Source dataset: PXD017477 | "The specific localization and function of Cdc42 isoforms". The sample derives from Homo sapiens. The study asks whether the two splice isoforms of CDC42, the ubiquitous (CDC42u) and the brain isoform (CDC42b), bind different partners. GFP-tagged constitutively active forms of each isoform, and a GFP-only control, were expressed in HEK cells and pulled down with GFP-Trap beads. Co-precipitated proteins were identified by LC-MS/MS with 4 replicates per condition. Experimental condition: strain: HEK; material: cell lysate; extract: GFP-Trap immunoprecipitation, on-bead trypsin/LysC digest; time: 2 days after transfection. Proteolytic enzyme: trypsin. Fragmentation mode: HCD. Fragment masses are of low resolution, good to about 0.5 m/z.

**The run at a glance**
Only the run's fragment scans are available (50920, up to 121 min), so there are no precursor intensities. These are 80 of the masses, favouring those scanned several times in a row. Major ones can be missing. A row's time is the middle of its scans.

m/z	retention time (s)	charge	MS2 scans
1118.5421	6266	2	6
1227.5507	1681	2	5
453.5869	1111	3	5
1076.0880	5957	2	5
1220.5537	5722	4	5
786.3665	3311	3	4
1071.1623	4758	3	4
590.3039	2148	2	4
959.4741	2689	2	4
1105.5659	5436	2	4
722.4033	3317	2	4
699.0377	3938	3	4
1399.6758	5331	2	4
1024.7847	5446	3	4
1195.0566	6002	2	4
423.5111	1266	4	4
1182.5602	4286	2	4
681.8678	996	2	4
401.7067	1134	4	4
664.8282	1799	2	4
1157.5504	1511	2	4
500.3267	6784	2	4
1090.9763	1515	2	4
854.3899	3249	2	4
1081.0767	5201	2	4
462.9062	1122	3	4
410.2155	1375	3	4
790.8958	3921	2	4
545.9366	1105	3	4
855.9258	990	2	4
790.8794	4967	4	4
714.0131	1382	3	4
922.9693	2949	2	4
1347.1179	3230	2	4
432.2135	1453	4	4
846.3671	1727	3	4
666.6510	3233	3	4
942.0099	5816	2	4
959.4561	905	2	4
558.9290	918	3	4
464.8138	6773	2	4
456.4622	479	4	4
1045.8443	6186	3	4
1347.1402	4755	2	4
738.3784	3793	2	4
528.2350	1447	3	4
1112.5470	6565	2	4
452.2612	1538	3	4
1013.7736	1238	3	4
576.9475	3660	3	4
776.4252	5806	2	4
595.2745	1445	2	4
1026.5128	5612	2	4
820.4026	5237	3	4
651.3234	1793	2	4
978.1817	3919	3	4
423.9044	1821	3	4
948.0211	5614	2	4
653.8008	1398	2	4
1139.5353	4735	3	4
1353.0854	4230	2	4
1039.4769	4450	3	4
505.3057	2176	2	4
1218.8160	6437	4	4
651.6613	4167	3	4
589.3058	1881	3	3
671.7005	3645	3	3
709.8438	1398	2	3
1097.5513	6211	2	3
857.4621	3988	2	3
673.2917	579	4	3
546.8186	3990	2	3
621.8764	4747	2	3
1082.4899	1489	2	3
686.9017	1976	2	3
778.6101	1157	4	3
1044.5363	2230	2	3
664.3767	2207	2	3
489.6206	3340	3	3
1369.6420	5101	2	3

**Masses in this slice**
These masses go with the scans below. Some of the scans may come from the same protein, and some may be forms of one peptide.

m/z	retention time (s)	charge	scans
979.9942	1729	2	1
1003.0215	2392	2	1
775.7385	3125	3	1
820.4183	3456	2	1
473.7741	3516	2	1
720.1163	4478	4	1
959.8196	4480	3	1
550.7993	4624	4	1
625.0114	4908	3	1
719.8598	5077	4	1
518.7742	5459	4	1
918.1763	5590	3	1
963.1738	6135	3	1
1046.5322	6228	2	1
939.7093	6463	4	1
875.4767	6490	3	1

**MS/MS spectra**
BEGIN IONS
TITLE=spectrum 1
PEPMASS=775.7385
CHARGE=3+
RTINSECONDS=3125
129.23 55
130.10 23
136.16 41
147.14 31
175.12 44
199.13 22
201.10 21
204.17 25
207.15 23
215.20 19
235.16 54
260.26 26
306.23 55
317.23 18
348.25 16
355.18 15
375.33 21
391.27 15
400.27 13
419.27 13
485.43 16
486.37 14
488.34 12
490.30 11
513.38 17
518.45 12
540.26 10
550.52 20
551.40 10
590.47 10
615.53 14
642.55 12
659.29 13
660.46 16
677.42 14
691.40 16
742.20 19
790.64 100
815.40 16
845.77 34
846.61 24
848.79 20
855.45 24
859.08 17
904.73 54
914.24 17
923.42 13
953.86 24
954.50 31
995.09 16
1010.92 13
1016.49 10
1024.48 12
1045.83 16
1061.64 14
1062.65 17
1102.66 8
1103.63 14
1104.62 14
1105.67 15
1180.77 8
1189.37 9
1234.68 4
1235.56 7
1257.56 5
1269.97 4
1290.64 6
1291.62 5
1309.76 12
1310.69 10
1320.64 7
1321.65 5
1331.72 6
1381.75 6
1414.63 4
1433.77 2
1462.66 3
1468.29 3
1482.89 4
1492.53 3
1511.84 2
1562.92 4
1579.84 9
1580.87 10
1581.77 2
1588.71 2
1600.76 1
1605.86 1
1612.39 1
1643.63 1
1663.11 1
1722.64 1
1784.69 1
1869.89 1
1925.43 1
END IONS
Candidates, best first:
1. YAALVVEPTSDGNYVTKQELK | 99%
Protein: DNA polymerase alpha catalytic subunit (POLA1, P09884)
Peaks accounted for:
| m/z | ion |
|---|---|
| 129.23 | y1-H2O |
| 136.16 | Y immonium |
| 147.14 | y1 |
| 207.15 | a2 |
| 235.16 | b2 |
| 260.26 | y2 |
| 306.23 | b3 |
| 391.27 | a4 |
| 419.27 | b4 |
| 518.45 | b5 |
| 590.47 | y10++ |
| 659.29 | b13++ |
| 691.40 | y12++ |
| 742.20 | y13++ |
| 790.64 | y14++ or b15++ |
| 904.73 | y16++ |
| 953.86 | y17++ |
| 1010.92 | y18++ |
| 1024.48 | b19-H2O++ |
| 1104.62 | y9-H2O |
| 1105.67 | y9-NH3 |
| 1381.75 | y12 |
| 1462.66 | b14-H2O |
| 1482.89 | y13 |
| 1579.84 | y14 or b15 |

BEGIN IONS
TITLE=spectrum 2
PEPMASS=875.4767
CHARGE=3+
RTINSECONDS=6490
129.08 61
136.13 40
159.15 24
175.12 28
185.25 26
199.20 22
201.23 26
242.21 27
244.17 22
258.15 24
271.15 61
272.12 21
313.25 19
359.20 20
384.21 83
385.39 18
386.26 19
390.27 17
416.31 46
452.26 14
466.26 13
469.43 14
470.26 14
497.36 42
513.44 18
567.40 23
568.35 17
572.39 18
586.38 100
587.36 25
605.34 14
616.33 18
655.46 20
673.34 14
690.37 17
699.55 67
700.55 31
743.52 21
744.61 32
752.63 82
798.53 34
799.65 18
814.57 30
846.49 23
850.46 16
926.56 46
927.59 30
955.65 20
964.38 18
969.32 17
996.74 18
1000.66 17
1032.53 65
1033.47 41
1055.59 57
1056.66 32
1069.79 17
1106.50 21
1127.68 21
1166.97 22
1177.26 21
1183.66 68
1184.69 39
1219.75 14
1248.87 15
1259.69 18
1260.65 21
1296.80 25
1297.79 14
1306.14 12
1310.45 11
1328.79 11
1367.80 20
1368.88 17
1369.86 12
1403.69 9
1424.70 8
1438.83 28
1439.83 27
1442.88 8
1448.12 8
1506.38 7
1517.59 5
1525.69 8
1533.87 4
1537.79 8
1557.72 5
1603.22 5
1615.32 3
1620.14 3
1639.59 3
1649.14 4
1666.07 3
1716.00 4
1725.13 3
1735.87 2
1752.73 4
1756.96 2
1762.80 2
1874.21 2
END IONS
Candidates, best first:
1. AAQLIGTCSQNVAAIQEQVLGLGALR | 90%
Protein: Hsp70-binding protein 1 (HSPBP1, Q9NZL4)
Peaks accounted for:
| m/z | ion |
|---|---|
| 136.13 | b3++ |
| 175.12 | y1 |
| 271.15 | b3 |
| 359.20 | y3 |
| 384.21 | b4 |
| 385.39 | b4 M+1 |
| 416.31 | y4 |
| 497.36 | b5 |
| 586.38 | y6 |
| 587.36 | y6 M+1 |
| 655.46 | b7 |
| 699.55 | y7 |
| 700.55 | y7 M+1 |
| 798.53 | y8 |
| 799.65 | y8 M+1 |
| 926.56 | y9 |
| 927.59 | y9 M+1 |
| 1055.59 | y10 |
| 1056.66 | y10 M+1 |
| 1183.66 | y11 |
| 1184.69 | y11 M+1 |
| 1296.80 | y12 |
| 1297.79 | y12 M+1 |
| 1328.79 | b14 |
| 1367.80 | y13 |
| 1368.88 | y13 M+1 |
| 1424.70 | b15-NH3 |
| 1438.83 | y14 |
| 1439.83 | y14 M+1 |
| 1537.79 | y15 |

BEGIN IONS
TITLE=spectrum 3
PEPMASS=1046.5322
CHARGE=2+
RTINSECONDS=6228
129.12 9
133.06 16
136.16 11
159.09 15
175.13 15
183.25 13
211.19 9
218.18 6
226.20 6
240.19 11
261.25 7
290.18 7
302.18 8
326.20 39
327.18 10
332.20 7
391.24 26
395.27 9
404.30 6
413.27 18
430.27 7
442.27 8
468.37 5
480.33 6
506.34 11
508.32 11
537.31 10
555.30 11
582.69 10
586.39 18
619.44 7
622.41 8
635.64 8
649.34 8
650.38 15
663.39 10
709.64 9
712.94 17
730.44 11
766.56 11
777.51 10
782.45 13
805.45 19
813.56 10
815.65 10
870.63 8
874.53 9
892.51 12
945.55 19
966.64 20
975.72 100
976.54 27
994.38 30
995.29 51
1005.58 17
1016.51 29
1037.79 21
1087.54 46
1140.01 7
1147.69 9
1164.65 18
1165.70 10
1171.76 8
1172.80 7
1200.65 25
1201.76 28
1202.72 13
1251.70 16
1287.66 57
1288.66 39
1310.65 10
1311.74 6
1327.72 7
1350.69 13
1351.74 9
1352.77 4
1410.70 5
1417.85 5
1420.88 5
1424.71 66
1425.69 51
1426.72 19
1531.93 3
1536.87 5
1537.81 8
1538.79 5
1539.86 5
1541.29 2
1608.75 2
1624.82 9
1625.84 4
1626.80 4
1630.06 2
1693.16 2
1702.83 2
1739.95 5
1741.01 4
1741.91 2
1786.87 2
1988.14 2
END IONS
Candidates, best first:
1. AAPLDSIHSLAAYYIDCIR | 90%
Protein: Fatty acid synthase (FASN, P49327)
Peaks accounted for:
| m/z | ion |
|---|---|
| 136.16 | Y immonium |
| 175.13 | y1 |
| 240.19 | b3 |
| 391.24 | y3 |
| 468.37 | b5 |
| 506.34 | y4 |
| 537.31 | b6-H2O |
| 555.30 | b6 |
| 619.44 | y5 |
| 650.38 | b7-H2O |
| 712.94 | y12++ |
| 777.51 | a8 |
| 782.45 | y6 |
| 805.45 | b8 |
| 870.63 | y15++ |
| 874.53 | b9-H2O |
| 892.51 | b9 |
| 945.55 | y7 |
| 966.64 | y17-H2O++ |
| 975.72 | y17++ |
| 1005.58 | b10 |
| 1016.51 | y8 |
| 1037.79 | precursor-H2O++ |
| 1087.54 | y9 |
| 1147.69 | b12 |
| 1200.65 | y10 |
| 1287.66 | y11 |
| 1288.66 | y11 M+1 |
| 1310.65 | b13 |
| 1311.74 | b13 M+1 |
| 1424.71 | y12 |
| 1425.69 | y12 M+1 |
| 1537.81 | y13 |
| 1538.79 | y13 M+1 |
| 1624.82 | y14 |
| 1625.84 | y14 M+1 |
| 1739.95 | y15 |
| 1741.01 | y15 M+1 |
| 1786.87 | b17-H2O |

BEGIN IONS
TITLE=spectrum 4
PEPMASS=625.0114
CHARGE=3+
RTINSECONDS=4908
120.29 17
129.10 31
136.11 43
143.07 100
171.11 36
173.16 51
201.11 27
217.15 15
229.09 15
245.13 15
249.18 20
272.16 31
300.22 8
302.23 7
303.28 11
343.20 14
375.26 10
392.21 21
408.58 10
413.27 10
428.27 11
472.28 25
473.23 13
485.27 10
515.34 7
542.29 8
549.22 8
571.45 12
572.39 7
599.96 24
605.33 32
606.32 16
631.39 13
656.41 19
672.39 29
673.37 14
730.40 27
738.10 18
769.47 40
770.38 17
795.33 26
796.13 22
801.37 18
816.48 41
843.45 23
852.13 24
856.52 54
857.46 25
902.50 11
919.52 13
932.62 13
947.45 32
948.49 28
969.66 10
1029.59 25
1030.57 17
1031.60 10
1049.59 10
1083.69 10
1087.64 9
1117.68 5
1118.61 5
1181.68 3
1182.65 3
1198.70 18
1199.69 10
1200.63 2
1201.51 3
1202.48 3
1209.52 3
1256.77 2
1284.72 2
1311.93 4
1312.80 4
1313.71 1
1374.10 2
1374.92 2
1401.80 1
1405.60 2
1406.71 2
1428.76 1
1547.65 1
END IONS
Candidates, best first:
1. GILDYLDNISPQQIRK | 99%
Protein: Fanconi anemia group D2 protein (FANCD2, Q9BXW9)
Peaks accounted for:
| m/z | ion |
|---|---|
| 129.10 | y1-H2O |
| 136.11 | Y immonium |
| 143.07 | a2 |
| 171.11 | b2 |
| 303.28 | y2 |
| 485.27 | y8++ |
| 542.29 | y9++ |
| 599.96 | y10++ |
| 656.41 | y11++ or b12-H2O++ |
| 672.39 | y5 |
| 673.37 | y5 M+1 |
| 738.10 | y12++ |
| 769.47 | y6 |
| 770.38 | y6 M+1 |
| 795.33 | y13++ |
| 852.13 | y14++ |
| 856.52 | y7 |
| 857.46 | y7 M+1 |
| 969.66 | y8 |
| 1083.69 | y9 |
| 1181.68 | y10-NH3 |
| 1182.65 | y10-NH3 M+1 |
| 1198.70 | y10 |
| 1199.69 | y10 M+1 |
| 1201.51 | b11 |
| 1311.93 | y11 |
| 1312.80 | y11 M+1 |

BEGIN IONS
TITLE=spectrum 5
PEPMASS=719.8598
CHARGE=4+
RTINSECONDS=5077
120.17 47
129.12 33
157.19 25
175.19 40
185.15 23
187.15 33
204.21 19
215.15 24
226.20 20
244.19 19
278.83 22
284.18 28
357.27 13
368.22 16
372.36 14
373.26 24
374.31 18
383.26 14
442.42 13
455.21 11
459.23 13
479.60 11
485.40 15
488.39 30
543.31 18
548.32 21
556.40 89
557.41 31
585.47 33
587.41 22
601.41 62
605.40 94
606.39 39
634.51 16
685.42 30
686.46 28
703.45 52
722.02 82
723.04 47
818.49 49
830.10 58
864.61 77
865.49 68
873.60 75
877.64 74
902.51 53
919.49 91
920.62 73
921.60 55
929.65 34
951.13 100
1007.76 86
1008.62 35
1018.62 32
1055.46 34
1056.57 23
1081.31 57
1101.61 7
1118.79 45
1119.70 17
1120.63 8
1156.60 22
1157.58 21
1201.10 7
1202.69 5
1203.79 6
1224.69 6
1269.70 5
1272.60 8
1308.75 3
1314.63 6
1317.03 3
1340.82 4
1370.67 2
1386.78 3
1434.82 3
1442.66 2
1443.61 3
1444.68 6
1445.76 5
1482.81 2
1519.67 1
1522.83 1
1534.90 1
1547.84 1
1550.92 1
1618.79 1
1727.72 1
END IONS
Candidates, best first:
1. TEHSPFHEHVLGALCSLVTDFPQGVR | 90%
Protein: Hsp70-binding protein 1 (HSPBP1, Q9NZL4)
Peaks accounted for:
| m/z | ion |
|---|---|
| 120.17 | F immonium |
| 157.19 | y1-H2O |
| 175.19 | y1 |
| 278.83 | y5++ |
| 368.22 | b3 |
| 455.21 | b4 |
| 459.23 | y4 |
| 556.40 | y5 |
| 557.41 | y5 M+1 |
| 601.41 | b10++ |
| 685.42 | y6-H2O |
| 703.45 | y6 |
| 722.02 | b13++ |
| 818.49 | y7 |
| 830.10 | b15++ |
| 864.61 | b16-H2O++ |
| 873.60 | b16++ |
| 902.51 | y8-NH3 |
| 919.49 | y8 |
| 1018.62 | y9 |
| 1202.69 | y22-H2O++ |
| 1314.63 | b11 |
| 1434.82 | y13 |
| 1442.66 | b13 |

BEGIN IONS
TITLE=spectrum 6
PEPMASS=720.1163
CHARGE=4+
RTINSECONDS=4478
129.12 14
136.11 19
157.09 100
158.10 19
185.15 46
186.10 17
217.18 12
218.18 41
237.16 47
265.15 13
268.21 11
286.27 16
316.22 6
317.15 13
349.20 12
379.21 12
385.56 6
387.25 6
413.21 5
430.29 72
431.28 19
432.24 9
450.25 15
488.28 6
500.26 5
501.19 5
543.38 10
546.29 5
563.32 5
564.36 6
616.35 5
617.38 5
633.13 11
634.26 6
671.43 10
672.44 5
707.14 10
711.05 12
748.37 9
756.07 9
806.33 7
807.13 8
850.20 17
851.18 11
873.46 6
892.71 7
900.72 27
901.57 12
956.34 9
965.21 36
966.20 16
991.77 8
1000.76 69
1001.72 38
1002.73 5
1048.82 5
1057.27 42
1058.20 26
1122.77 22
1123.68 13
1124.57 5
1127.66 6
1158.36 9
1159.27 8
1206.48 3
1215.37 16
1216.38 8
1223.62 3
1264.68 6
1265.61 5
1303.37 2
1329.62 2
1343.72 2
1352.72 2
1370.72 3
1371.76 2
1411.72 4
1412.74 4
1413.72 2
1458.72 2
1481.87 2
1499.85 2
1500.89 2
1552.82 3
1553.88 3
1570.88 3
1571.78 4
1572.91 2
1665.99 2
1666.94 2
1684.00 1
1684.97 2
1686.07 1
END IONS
Candidates, best first:
1. AITYNAMLAETSTVFHQNDVKIPDAK | 99%
Protein: Transmembrane protein 70, mitochondrial (TMEM70, Q9BUB7)
Peaks accounted for:
| m/z | ion |
|---|---|
| 129.12 | y1-H2O |
| 136.11 | Y immonium |
| 157.09 | a2 |
| 185.15 | b2 |
| 218.18 | y2 |
| 268.21 | b3-H2O |
| 286.27 | b3 |
| 316.22 | y3-NH3 |
| 413.21 | y4-NH3 |
| 430.29 | y4 |
| 500.26 | y9++ |
| 543.38 | y5 |
| 546.29 | b5-NH3 |
| 563.32 | b5 |
| 564.36 | y10++ |
| 616.35 | b6-H2O |
| 617.38 | b6-NH3 |
| 633.13 | y11++ |
| 671.43 | y6 |
| 672.44 | y6 M+1 |
| 748.37 | b7-NH3 |
| 756.07 | y13++ |
| 806.33 | y14++ |
| 850.20 | y15++ |
| 900.72 | y16++ |
| 965.21 | y17++ |
| 991.77 | y18-H2O++ |
| 1000.76 | y18++ |
| 1057.27 | y19++ |
| 1122.77 | y20++ |
| 1127.66 | y10 |
| 1158.36 | y21++ |
| 1215.37 | y22++ |
| 1264.68 | y11 |
| 1265.61 | y11 M+1 |
| 1411.72 | y12 |
| 1412.74 | y12 M+1 |

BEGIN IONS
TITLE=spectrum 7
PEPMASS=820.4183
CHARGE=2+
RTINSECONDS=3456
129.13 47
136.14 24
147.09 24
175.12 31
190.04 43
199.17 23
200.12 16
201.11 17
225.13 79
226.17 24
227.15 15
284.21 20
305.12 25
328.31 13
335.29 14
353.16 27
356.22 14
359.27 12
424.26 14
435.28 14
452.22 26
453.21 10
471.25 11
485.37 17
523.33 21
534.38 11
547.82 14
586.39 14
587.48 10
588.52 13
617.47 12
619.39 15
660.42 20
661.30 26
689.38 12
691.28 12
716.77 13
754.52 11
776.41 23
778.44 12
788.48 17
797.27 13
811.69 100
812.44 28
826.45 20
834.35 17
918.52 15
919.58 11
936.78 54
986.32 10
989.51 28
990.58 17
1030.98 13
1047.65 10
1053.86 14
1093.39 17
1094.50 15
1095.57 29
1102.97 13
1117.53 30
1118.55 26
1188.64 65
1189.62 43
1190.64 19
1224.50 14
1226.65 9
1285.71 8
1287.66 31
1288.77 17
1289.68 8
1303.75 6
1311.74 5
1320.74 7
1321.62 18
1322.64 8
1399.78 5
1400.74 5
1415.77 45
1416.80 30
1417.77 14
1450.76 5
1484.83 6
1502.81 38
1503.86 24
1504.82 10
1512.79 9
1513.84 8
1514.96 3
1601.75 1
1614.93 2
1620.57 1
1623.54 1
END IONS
Candidates, best first:
1. HSQVAQYYEVFLR | 99%
Protein: tRNA (uracil-5-)-methyltransferase homolog B (TRMT2B, Q96GJ1)
Peaks accounted for:
| m/z | ion |
|---|---|
| 136.14 | Y immonium |
| 175.12 | y1 |
| 225.13 | b2 |
| 353.16 | b3 |
| 424.26 | a4 |
| 435.28 | y3 |
| 452.22 | b4 |
| 453.21 | b4 M+1 |
| 523.33 | b5 |
| 534.38 | y4 |
| 797.27 | b7-NH3 |
| 811.69 | precursor-H2O++ |
| 826.45 | y6 |
| 989.51 | y7 |
| 990.58 | y7 M+1 |
| 1117.53 | y8 |
| 1118.55 | y8 M+1 |
| 1188.64 | y9 |
| 1189.62 | y9 M+1 |
| 1287.66 | y10 |
| 1288.77 | y10 M+1 |
| 1415.77 | y11 |
| 1416.80 | y11 M+1 |
| 1484.83 | y12-H2O |
| 1502.81 | y12 |
| 1503.86 | y12 M+1 |

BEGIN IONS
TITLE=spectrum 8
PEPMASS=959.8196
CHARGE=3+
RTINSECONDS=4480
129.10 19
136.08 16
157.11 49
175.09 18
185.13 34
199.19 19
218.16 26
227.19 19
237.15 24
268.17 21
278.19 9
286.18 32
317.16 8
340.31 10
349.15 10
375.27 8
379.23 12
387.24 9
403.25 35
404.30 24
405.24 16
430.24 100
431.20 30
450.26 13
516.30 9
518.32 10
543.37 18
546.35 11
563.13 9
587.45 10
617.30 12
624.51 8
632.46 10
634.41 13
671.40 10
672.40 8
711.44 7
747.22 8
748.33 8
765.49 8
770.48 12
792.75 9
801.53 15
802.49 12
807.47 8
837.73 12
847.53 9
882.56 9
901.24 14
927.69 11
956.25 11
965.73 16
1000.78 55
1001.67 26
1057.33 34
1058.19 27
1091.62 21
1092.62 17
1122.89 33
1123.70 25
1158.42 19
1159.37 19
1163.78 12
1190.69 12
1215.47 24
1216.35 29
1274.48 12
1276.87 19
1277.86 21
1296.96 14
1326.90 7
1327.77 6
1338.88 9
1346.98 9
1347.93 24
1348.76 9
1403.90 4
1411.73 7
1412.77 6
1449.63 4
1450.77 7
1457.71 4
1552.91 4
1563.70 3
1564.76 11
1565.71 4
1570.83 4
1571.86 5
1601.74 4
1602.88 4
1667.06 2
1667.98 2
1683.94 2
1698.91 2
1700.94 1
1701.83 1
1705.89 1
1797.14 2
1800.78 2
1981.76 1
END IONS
The same neutral mass as scan 6, in a different charge state and at about the same time. Recurring here: that scan's y4, y5, y6, y12, y18++, y19++, y20++ and y21++.
Candidates, best first:
1. AITYNAMLAETSTVFHQNDVKIPDAK | 99%
Protein: Transmembrane protein 70, mitochondrial (TMEM70, Q9BUB7)
Peaks accounted for:
| m/z | ion |
|---|---|
| 129.10 | y1-H2O |
| 136.08 | Y immonium |
| 157.11 | a2 |
| 185.13 | b2 |
| 218.16 | y2 |
| 268.17 | b3-H2O |
| 286.18 | b3 |
| 430.24 | y4 |
| 543.37 | y5 |
| 546.35 | b5-NH3 |
| 563.13 | b5 |
| 617.30 | b6-NH3 |
| 634.41 | b6 |
| 671.40 | y6 |
| 748.33 | b7-NH3 |
| 765.49 | b7 |
| 770.48 | y7 |
| 807.47 | b15++ |
| 1000.78 | y18++ |
| 1057.33 | y19++ |
| 1122.89 | y20++ |
| 1158.42 | y21++ |
| 1215.47 | y22++ or b22-H2O++ |
| 1296.96 | y23++ |
| 1346.98 | y24++ |
| 1403.90 | y25++ |
| 1411.73 | y12 |
| 1412.77 | y12 M+1 |
| 1449.63 | b14-NH3 |
| 1698.91 | y15 |

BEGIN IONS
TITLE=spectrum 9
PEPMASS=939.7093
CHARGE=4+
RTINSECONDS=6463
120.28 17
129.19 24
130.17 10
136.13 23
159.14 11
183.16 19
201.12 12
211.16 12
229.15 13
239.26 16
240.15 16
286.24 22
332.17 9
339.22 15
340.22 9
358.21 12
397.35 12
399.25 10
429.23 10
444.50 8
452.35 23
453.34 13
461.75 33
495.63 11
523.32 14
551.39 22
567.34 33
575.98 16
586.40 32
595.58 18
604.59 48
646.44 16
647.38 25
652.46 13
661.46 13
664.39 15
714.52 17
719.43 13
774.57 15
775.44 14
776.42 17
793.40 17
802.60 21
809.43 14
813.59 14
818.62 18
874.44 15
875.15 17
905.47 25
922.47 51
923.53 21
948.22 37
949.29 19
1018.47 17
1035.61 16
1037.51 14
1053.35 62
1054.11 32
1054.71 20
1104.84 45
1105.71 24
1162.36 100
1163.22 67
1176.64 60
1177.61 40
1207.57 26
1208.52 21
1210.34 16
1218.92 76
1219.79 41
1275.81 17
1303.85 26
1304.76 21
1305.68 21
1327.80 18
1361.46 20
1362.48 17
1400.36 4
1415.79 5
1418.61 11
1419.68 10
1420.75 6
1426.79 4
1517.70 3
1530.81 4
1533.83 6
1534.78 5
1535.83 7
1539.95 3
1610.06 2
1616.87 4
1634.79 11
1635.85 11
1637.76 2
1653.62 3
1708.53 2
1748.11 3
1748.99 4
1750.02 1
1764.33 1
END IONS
Candidates, best first:
1. QHNGNLEEIDGLLDCPIFLTDLEPGEKLESMSAK | 90%
Protein: Fanconi anemia group D2 protein (FANCD2, Q9BXW9)
Peaks accounted for:
| m/z | ion |
|---|---|
| 120.28 | F immonium |
| 129.19 | y1-H2O |
| 201.12 | y2-NH3 |
| 397.35 | b7++ |
| 461.75 | b8++ |
| 523.32 | y5 |
| 551.39 | b5 |
| 575.98 | b10++ |
| 604.59 | b11++ |
| 646.44 | b6-H2O |
| 647.38 | b6-NH3 |
| 652.46 | y6 |
| 664.39 | b6 |
| 776.42 | b7-NH3 |
| 793.40 | b7 |
| 875.15 | b16++ |
| 905.47 | b8-NH3 |
| 922.47 | b8 |
| 923.53 | b8 M+1 |
| 948.22 | y17++ |
| 1018.47 | b9-NH3 |
| 1035.61 | b9 |
| 1053.35 | y19++ |
| 1104.84 | y20++ |
| 1162.36 | y21++ |
| 1176.64 | y11 |
| 1177.61 | y11 M+1 |
| 1207.57 | b11 |
| 1208.52 | b11 M+1 |
| 1218.92 | y22++ |
| 1303.85 | y24++ |
| 1305.68 | y12 |
| 1361.46 | y25++ |
| 1415.79 | b13-H2O |
| 1418.61 | y13 |
| 1419.68 | y13 M+1 |
| 1530.81 | b14-H2O |
| 1533.83 | y14 |
| 1534.78 | y14 M+1 |
| 1616.87 | y15-H2O |
| 1634.79 | y15 |
| 1635.85 | y15 M+1 |
| 1748.11 | y16 |
| 1748.99 | b16 |
| 1750.02 | b16 M+1 |

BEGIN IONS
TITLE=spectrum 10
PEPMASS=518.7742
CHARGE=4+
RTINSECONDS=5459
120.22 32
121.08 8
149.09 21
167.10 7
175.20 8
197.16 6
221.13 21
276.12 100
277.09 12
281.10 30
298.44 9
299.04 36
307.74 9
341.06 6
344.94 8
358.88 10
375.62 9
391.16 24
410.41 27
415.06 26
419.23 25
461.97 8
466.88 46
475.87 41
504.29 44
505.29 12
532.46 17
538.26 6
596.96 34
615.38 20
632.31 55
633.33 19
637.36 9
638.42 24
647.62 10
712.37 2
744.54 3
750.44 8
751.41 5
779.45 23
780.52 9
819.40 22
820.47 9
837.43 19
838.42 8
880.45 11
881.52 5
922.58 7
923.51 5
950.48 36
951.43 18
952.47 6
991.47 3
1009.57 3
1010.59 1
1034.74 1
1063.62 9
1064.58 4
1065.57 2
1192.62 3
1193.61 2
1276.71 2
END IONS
Candidates, best first:
1. HREDVLSLLETFQLDTR | 99%
Protein: Fanconi anemia group D2 protein (FANCD2, Q9BXW9)
Peaks accounted for:
| m/z | ion |
|---|---|
| 120.22 | F immonium |
| 175.20 | y1 |
| 276.12 | y2 |
| 375.62 | b6++ |
| 391.16 | y3 |
| 419.23 | b7++ |
| 466.88 | b8-H2O++ |
| 475.87 | b8++ |
| 504.29 | y4 |
| 532.46 | b9++ |
| 538.26 | b4 |
| 596.96 | b10++ |
| 615.38 | y5-NH3 |
| 632.31 | y5 |
| 633.33 | y5 M+1 |
| 637.36 | b5 |
| 638.42 | b11-H2O++ |
| 647.62 | b11++ |
| 750.44 | b6 |
| 751.41 | b6 M+1 |
| 779.45 | y6 |
| 780.52 | y6 M+1 |
| 819.40 | b7-H2O |
| 820.47 | b7-H2O M+1 |
| 837.43 | b7 |
| 838.42 | b7 M+1 |
| 880.45 | y7 |
| 881.52 | y7 M+1 |
| 950.48 | b8 |
| 951.43 | b8 M+1 |
| 991.47 | y8-H2O |
| 1009.57 | y8 |
| 1010.59 | y8 M+1 |
| 1063.62 | b9 |
| 1064.58 | b9 M+1 |
| 1192.62 | b10 |
| 1193.61 | b10 M+1 |
| 1276.71 | b11-NH3 |

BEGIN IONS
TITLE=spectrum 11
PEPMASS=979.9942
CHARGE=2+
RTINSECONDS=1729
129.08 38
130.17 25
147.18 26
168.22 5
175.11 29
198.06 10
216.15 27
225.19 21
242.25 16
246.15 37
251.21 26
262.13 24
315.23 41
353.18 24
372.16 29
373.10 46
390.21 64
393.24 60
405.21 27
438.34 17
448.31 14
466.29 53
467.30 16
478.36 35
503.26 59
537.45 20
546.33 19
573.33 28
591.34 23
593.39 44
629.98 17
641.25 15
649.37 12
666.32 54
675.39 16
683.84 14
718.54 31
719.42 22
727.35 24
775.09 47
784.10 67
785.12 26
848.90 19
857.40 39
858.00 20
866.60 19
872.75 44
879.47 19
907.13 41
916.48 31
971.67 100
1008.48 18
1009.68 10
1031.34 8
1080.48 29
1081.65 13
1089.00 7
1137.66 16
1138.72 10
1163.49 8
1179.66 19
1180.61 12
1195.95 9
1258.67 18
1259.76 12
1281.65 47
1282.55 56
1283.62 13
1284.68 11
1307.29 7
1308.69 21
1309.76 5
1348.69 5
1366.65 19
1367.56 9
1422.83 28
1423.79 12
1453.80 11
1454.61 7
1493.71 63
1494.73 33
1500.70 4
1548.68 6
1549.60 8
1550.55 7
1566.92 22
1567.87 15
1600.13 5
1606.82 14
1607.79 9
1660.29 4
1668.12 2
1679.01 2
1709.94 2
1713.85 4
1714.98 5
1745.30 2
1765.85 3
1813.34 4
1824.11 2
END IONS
Candidates, best first:
1. KSHIANEVEENDSIFVK | 99%
Protein: Fanconi anemia group D2 protein (FANCD2, Q9BXW9)
Peaks accounted for:
| m/z | ion |
|---|---|
| 129.08 | y1-H2O |
| 147.18 | y1 |
| 198.06 | b2-H2O |
| 216.15 | b2 |
| 246.15 | y2 |
| 353.18 | b3 |
| 393.24 | y3 |
| 438.34 | a4 |
| 448.31 | b4-H2O |
| 466.29 | b4 |
| 467.30 | b4 M+1 |
| 537.45 | b5 |
| 593.39 | y5 |
| 683.84 | b12++ |
| 727.35 | b13++ |
| 784.10 | b14++ |
| 857.40 | b15++ |
| 872.75 | y15++ |
| 879.47 | b8 |
| 907.13 | b16++ or y16-H2O++ |
| 1008.48 | b9 |
| 1080.48 | y9 |
| 1081.65 | y9 M+1 |
| 1137.66 | b10 |
| 1138.72 | b10 M+1 |
| 1179.66 | y10 |
| 1180.61 | y10 M+1 |
| 1308.69 | y11 |
| 1309.76 | y11 M+1 |
| 1348.69 | b12-H2O |
| 1366.65 | b12 |
| 1367.56 | b12 M+1 |
| 1453.80 | b13 |
| 1454.61 | b13 M+1 |
| 1493.71 | y13 |
| 1494.73 | y13 M+1 |
| 1548.68 | b14-H2O |
| 1606.82 | y14 |
| 1607.79 | y14 M+1 |
| 1713.85 | b15 |
| 1714.98 | b15 M+1 |

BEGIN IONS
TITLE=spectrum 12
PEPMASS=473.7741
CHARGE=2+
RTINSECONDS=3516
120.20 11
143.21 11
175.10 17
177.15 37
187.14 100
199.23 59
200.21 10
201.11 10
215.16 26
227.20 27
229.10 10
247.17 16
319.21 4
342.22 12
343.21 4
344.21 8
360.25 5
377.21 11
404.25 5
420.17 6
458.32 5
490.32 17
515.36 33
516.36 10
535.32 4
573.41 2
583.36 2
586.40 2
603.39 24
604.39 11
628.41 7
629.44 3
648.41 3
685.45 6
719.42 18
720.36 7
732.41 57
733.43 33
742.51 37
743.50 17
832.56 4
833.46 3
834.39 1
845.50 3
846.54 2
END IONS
Candidates, best first:
1. TLELLVCR | 90%
Protein: Fanconi anemia group D2 protein (FANCD2, Q9BXW9)
Peaks accounted for:
| m/z | ion |
|---|---|
| 175.10 | y1 |
| 187.14 | a2 |
| 215.16 | b2 |
| 344.21 | b3 |
| 360.25 | y3-NH3 |
| 377.21 | y3 |
| 490.32 | y4 |
| 586.40 | y5-NH3 |
| 603.39 | y5 |
| 604.39 | y5 M+1 |
| 732.41 | y6 |
| 733.43 | y6 M+1 |
| 845.50 | y7 |
| 846.54 | y7 M+1 |

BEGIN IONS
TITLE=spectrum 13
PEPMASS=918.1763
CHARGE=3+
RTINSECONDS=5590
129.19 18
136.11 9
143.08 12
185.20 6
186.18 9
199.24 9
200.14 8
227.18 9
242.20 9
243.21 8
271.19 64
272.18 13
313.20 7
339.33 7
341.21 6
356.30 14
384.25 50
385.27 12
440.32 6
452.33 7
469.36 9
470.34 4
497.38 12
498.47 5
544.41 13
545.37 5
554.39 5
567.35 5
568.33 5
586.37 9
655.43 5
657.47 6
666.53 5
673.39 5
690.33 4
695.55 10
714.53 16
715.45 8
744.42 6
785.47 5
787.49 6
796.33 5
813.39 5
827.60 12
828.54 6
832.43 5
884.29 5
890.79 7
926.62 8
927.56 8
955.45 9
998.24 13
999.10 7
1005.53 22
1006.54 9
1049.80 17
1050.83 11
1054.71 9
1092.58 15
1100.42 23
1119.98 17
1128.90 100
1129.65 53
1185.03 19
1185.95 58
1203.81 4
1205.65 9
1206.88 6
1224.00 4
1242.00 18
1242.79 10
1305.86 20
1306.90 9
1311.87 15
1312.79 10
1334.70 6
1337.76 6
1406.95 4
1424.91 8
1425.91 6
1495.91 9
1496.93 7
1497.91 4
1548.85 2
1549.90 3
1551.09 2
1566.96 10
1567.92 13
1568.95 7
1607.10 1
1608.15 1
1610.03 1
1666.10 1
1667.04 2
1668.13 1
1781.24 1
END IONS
Relative to scan 2, this peptide measures about 128.10 Da heavier. Shared peaks include that scan's b3, b3++, b4, b5 and b7. Moved by the same mass: scan 2's y4 to 544.41 (y5 here), y6 to 714.53 (y7 here), y7 to 827.60 (y8 here), y8 to 926.62 (y9 here), y9 to 1054.71 (y10 here).
Candidates, best first:
1. AAQLIGTCSQNVAAIQEQVLGLGALRK | 90%
Protein: Hsp70-binding protein 1 (HSPBP1, Q9NZL4)
Peaks accounted for:
| m/z | ion |
|---|---|
| 129.19 | y1-H2O |
| 136.11 | b3++ |
| 143.08 | b2 |
| 271.19 | b3 |
| 356.30 | a4 |
| 384.25 | b4 |
| 385.27 | b4 M+1 |
| 469.36 | y4-H2O or a5 |
| 497.38 | b5 |
| 498.47 | b5 M+1 |
| 544.41 | y5 |
| 545.37 | y5 M+1 |
| 554.39 | b6 |
| 655.43 | b7 |
| 657.47 | y6 |
| 714.53 | y7 |
| 715.45 | y7 M+1 |
| 785.47 | b16++ |
| 827.60 | y8 |
| 828.54 | y8 M+1 |
| 890.79 | y17++ |
| 926.62 | y9 |
| 955.45 | b10-H2O |
| 998.24 | y19++ |
| 1049.80 | y20++ |
| 1054.71 | y10 |
| 1100.42 | y21++ |
| 1128.90 | y22++ |
| 1185.03 | y23++ |
| 1242.00 | y24++ |
| 1305.86 | y25++ |
| 1311.87 | y12 |
| 1312.79 | y12 M+1 |
| 1406.95 | y13-H2O |
| 1424.91 | y13 |
| 1425.91 | y13 M+1 |
| 1495.91 | y14 |
| 1496.93 | y14 M+1 |
| 1566.96 | y15 |
| 1666.10 | y16 |

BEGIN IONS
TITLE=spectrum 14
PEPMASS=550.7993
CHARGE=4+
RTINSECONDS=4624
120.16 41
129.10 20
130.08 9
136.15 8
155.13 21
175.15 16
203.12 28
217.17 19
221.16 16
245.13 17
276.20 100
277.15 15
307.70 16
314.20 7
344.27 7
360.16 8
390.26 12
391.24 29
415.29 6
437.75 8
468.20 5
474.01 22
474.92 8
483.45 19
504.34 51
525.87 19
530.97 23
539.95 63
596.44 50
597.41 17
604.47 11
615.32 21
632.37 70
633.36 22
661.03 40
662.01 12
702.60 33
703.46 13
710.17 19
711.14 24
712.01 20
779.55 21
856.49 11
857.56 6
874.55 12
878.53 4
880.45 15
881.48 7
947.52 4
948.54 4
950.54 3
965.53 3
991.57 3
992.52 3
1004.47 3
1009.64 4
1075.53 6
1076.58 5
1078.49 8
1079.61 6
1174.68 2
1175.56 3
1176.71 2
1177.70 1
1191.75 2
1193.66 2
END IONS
Against scan 10, this peptide measures about 128.10 Da heavier. The peaks in common include that scan's y1, y2, y3, y4, y5, y6, y7 and y8. Shifted by that mass, divided by the ion's charge: that scan's b6 to 878.53 (b7 here), b7 to 965.53 (b8 here), b7++ to 483.45 (b8++ here), b8++ to 539.95 (b9++ here), b9 to 1191.75 (b10 here).
Candidates, best first:
1. KHREDVLSLLETFQLDTR | 99%
Protein: Fanconi anemia group D2 protein (FANCD2, Q9BXW9)
Peaks accounted for:
| m/z | ion |
|---|---|
| 120.16 | F immonium |
| 175.15 | y1 |
| 276.20 | y2 |
| 390.26 | y6++ |
| 391.24 | y3 |
| 483.45 | b8++ |
| 504.34 | y4 |
| 530.97 | b9-H2O++ |
| 539.95 | b9++ |
| 596.44 | b10++ |
| 615.32 | y5-NH3 |
| 632.37 | y5 |
| 633.36 | y5 M+1 |
| 661.03 | b11++ |
| 702.60 | b12-H2O++ |
| 779.55 | y6 |
| 878.53 | b7 |
| 880.45 | y7 |
| 881.48 | y7 M+1 |
| 947.52 | b8-H2O |
| 948.54 | b8-NH3 |
| 965.53 | b8 |
| 991.57 | y8-H2O |
| 1004.47 | b17-H2O++ |
| 1009.64 | y8 |
| 1174.68 | b10-NH3 |
| 1191.75 | b10 |

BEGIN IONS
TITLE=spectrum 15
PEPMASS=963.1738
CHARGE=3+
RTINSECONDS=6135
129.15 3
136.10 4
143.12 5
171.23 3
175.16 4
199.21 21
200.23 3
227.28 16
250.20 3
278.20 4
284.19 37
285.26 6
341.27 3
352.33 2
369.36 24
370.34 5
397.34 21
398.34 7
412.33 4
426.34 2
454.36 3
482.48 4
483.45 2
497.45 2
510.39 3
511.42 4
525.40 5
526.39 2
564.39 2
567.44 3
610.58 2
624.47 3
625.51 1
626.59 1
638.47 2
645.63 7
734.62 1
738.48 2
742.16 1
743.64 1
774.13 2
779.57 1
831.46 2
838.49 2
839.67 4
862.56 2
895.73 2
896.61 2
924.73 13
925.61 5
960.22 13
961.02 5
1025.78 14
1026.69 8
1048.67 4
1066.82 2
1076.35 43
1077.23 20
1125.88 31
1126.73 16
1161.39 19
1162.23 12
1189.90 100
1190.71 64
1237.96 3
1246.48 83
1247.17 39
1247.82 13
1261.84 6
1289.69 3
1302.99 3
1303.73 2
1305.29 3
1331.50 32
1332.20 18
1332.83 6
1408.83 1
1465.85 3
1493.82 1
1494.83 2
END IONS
Candidates, best first:
1. LIGIIGAVTMAGIMAADRSESPSLTQER | 99%
Protein: Fanconi anemia group D2 protein (FANCD2, Q9BXW9)
Peaks accounted for:
| m/z | ion |
|---|---|
| 175.16 | y1 |
| 199.21 | a2 or b4++ |
| 227.28 | b2 |
| 284.19 | b3 |
| 369.36 | a4 or b8++ |
| 397.34 | b4 |
| 398.34 | b4 M+1 |
| 510.39 | b5 |
| 567.44 | b6 |
| 638.47 | b7 |
| 774.13 | y14++ |
| 839.67 | y15++ |
| 924.73 | y17++ |
| 960.22 | y18++ |
| 1025.78 | y19++ |
| 1076.35 | y20++ |
| 1125.88 | y21++ |
| 1161.39 | y22++ |
| 1189.90 | y23++ |
| 1246.48 | y24++ |
| 1289.69 | y11 |
| 1302.99 | y25++ |
| 1331.50 | y26++ |
| 1465.85 | b16-H2O |

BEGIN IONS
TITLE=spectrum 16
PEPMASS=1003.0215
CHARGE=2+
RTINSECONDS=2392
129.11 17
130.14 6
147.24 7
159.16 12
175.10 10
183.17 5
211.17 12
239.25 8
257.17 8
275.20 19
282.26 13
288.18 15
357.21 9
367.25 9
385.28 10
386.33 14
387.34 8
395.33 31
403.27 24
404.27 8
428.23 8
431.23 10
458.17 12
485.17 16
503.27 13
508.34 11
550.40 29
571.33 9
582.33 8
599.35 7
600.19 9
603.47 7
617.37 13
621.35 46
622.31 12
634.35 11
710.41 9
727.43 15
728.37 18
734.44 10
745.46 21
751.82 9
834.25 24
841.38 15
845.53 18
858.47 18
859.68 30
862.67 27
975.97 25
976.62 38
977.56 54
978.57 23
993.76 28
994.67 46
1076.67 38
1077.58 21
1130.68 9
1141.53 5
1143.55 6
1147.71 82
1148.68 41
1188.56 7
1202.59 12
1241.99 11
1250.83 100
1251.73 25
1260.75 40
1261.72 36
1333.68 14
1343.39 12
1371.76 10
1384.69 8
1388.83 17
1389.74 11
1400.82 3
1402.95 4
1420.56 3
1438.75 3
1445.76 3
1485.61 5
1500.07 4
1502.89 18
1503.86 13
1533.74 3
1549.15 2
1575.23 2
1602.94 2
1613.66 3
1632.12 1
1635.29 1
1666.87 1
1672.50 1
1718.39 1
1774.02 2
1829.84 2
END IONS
Candidates, best first:
1. TGESQNQLAVDQIAFQKK | 99%
Protein: Fanconi anemia group D2 protein (FANCD2, Q9BXW9)
Peaks accounted for:
| m/z | ion |
|---|---|
| 129.11 | y1-H2O |
| 147.24 | y1 |
| 159.16 | b2 |
| 257.17 | y2-H2O |
| 275.20 | y2 |
| 288.18 | b3 |
| 357.21 | b4-H2O |
| 385.28 | y3-H2O |
| 386.33 | y3-NH3 |
| 403.27 | y3 |
| 404.27 | y3 M+1 |
| 485.17 | b5-H2O |
| 503.27 | b5 |
| 550.40 | y4 |
| 599.35 | b6-H2O |
| 600.19 | b6-NH3 |
| 603.47 | y5-H2O |
| 617.37 | b6 |
| 621.35 | y5 |
| 622.31 | y5 M+1 |
| 727.43 | b7-H2O |
| 728.37 | b7-NH3 |
| 734.44 | y6 |
| 745.46 | b7 |
| 841.38 | b8-NH3 |
| 845.53 | y7-NH3 |
| 858.47 | b8 |
| 859.68 | y15++ |
| 862.67 | y7 |
| 977.56 | y8 |
| 978.57 | y8 M+1 |
| 1076.67 | y9 |
| 1077.58 | y9 M+1 |
| 1130.68 | y10-NH3 |
| 1143.55 | b11 |
| 1147.71 | y10 |
| 1148.68 | y10 M+1 |
| 1260.75 | y11 |
| 1261.72 | y11 M+1 |
| 1384.69 | b13 |
| 1388.83 | y12 |
| 1389.74 | y12 M+1 |
| 1438.75 | b14-NH3 |
| 1502.89 | y13 |
| 1503.86 | y13 M+1 |
| 1602.94 | b15 |

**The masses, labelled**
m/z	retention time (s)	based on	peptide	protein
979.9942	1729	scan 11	KSHIANEVEENDSIFVK	FANCD2
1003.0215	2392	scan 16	TGESQNQLAVDQIAFQKK	FANCD2
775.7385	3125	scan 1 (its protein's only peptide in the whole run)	YAALVVEPTSDGNYVTKQELK	POLA1 (rests on one peptide)
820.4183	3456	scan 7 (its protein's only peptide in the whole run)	HSQVAQYYEVFLR	TRMT2B (rests on one peptide)
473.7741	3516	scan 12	TLELLVCR	FANCD2
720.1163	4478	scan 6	AITYNAMLAETSTVFHQNDVKIPDAK	TMEM70
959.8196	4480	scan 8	AITYNAMLAETSTVFHQNDVKIPDAK	TMEM70
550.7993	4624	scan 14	KHREDVLSLLETFQLDTR	FANCD2
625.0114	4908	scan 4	GILDYLDNISPQQIRK	FANCD2
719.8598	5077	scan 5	TEHSPFHEHVLGALCSLVTDFPQGVR	HSPBP1
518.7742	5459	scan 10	HREDVLSLLETFQLDTR	FANCD2
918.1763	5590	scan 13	AAQLIGTCSQNVAAIQEQVLGLGALRK	HSPBP1
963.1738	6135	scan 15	LIGIIGAVTMAGIMAADRSESPSLTQER	FANCD2
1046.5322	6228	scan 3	AAPLDSIHSLAAYYIDCIR	FASN
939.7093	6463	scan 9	QHNGNLEEIDGLLDCPIFLTDLEPGEKLESMSAK	FANCD2
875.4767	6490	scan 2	AAQLIGTCSQNVAAIQEQVLGLGALR	HSPBP1

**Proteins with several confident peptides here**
- Scans 2, 5 and 13: 3 peptides of Hsp70-binding protein 1 (HSPBP1, Q9NZL4). These scans cover residues 165-191 and 283-308 of its 359 residues.
- Scans 4, 9, 10, 11, 12, 14, 15 and 16: 8 peptides of Fanconi anemia group D2 protein (FANCD2, Q9BXW9). These scans cover residues 34-50, 61-78, 516-531, 572-599, 744-777, 1319-1336 and 1363-1370 of its 1451 residues.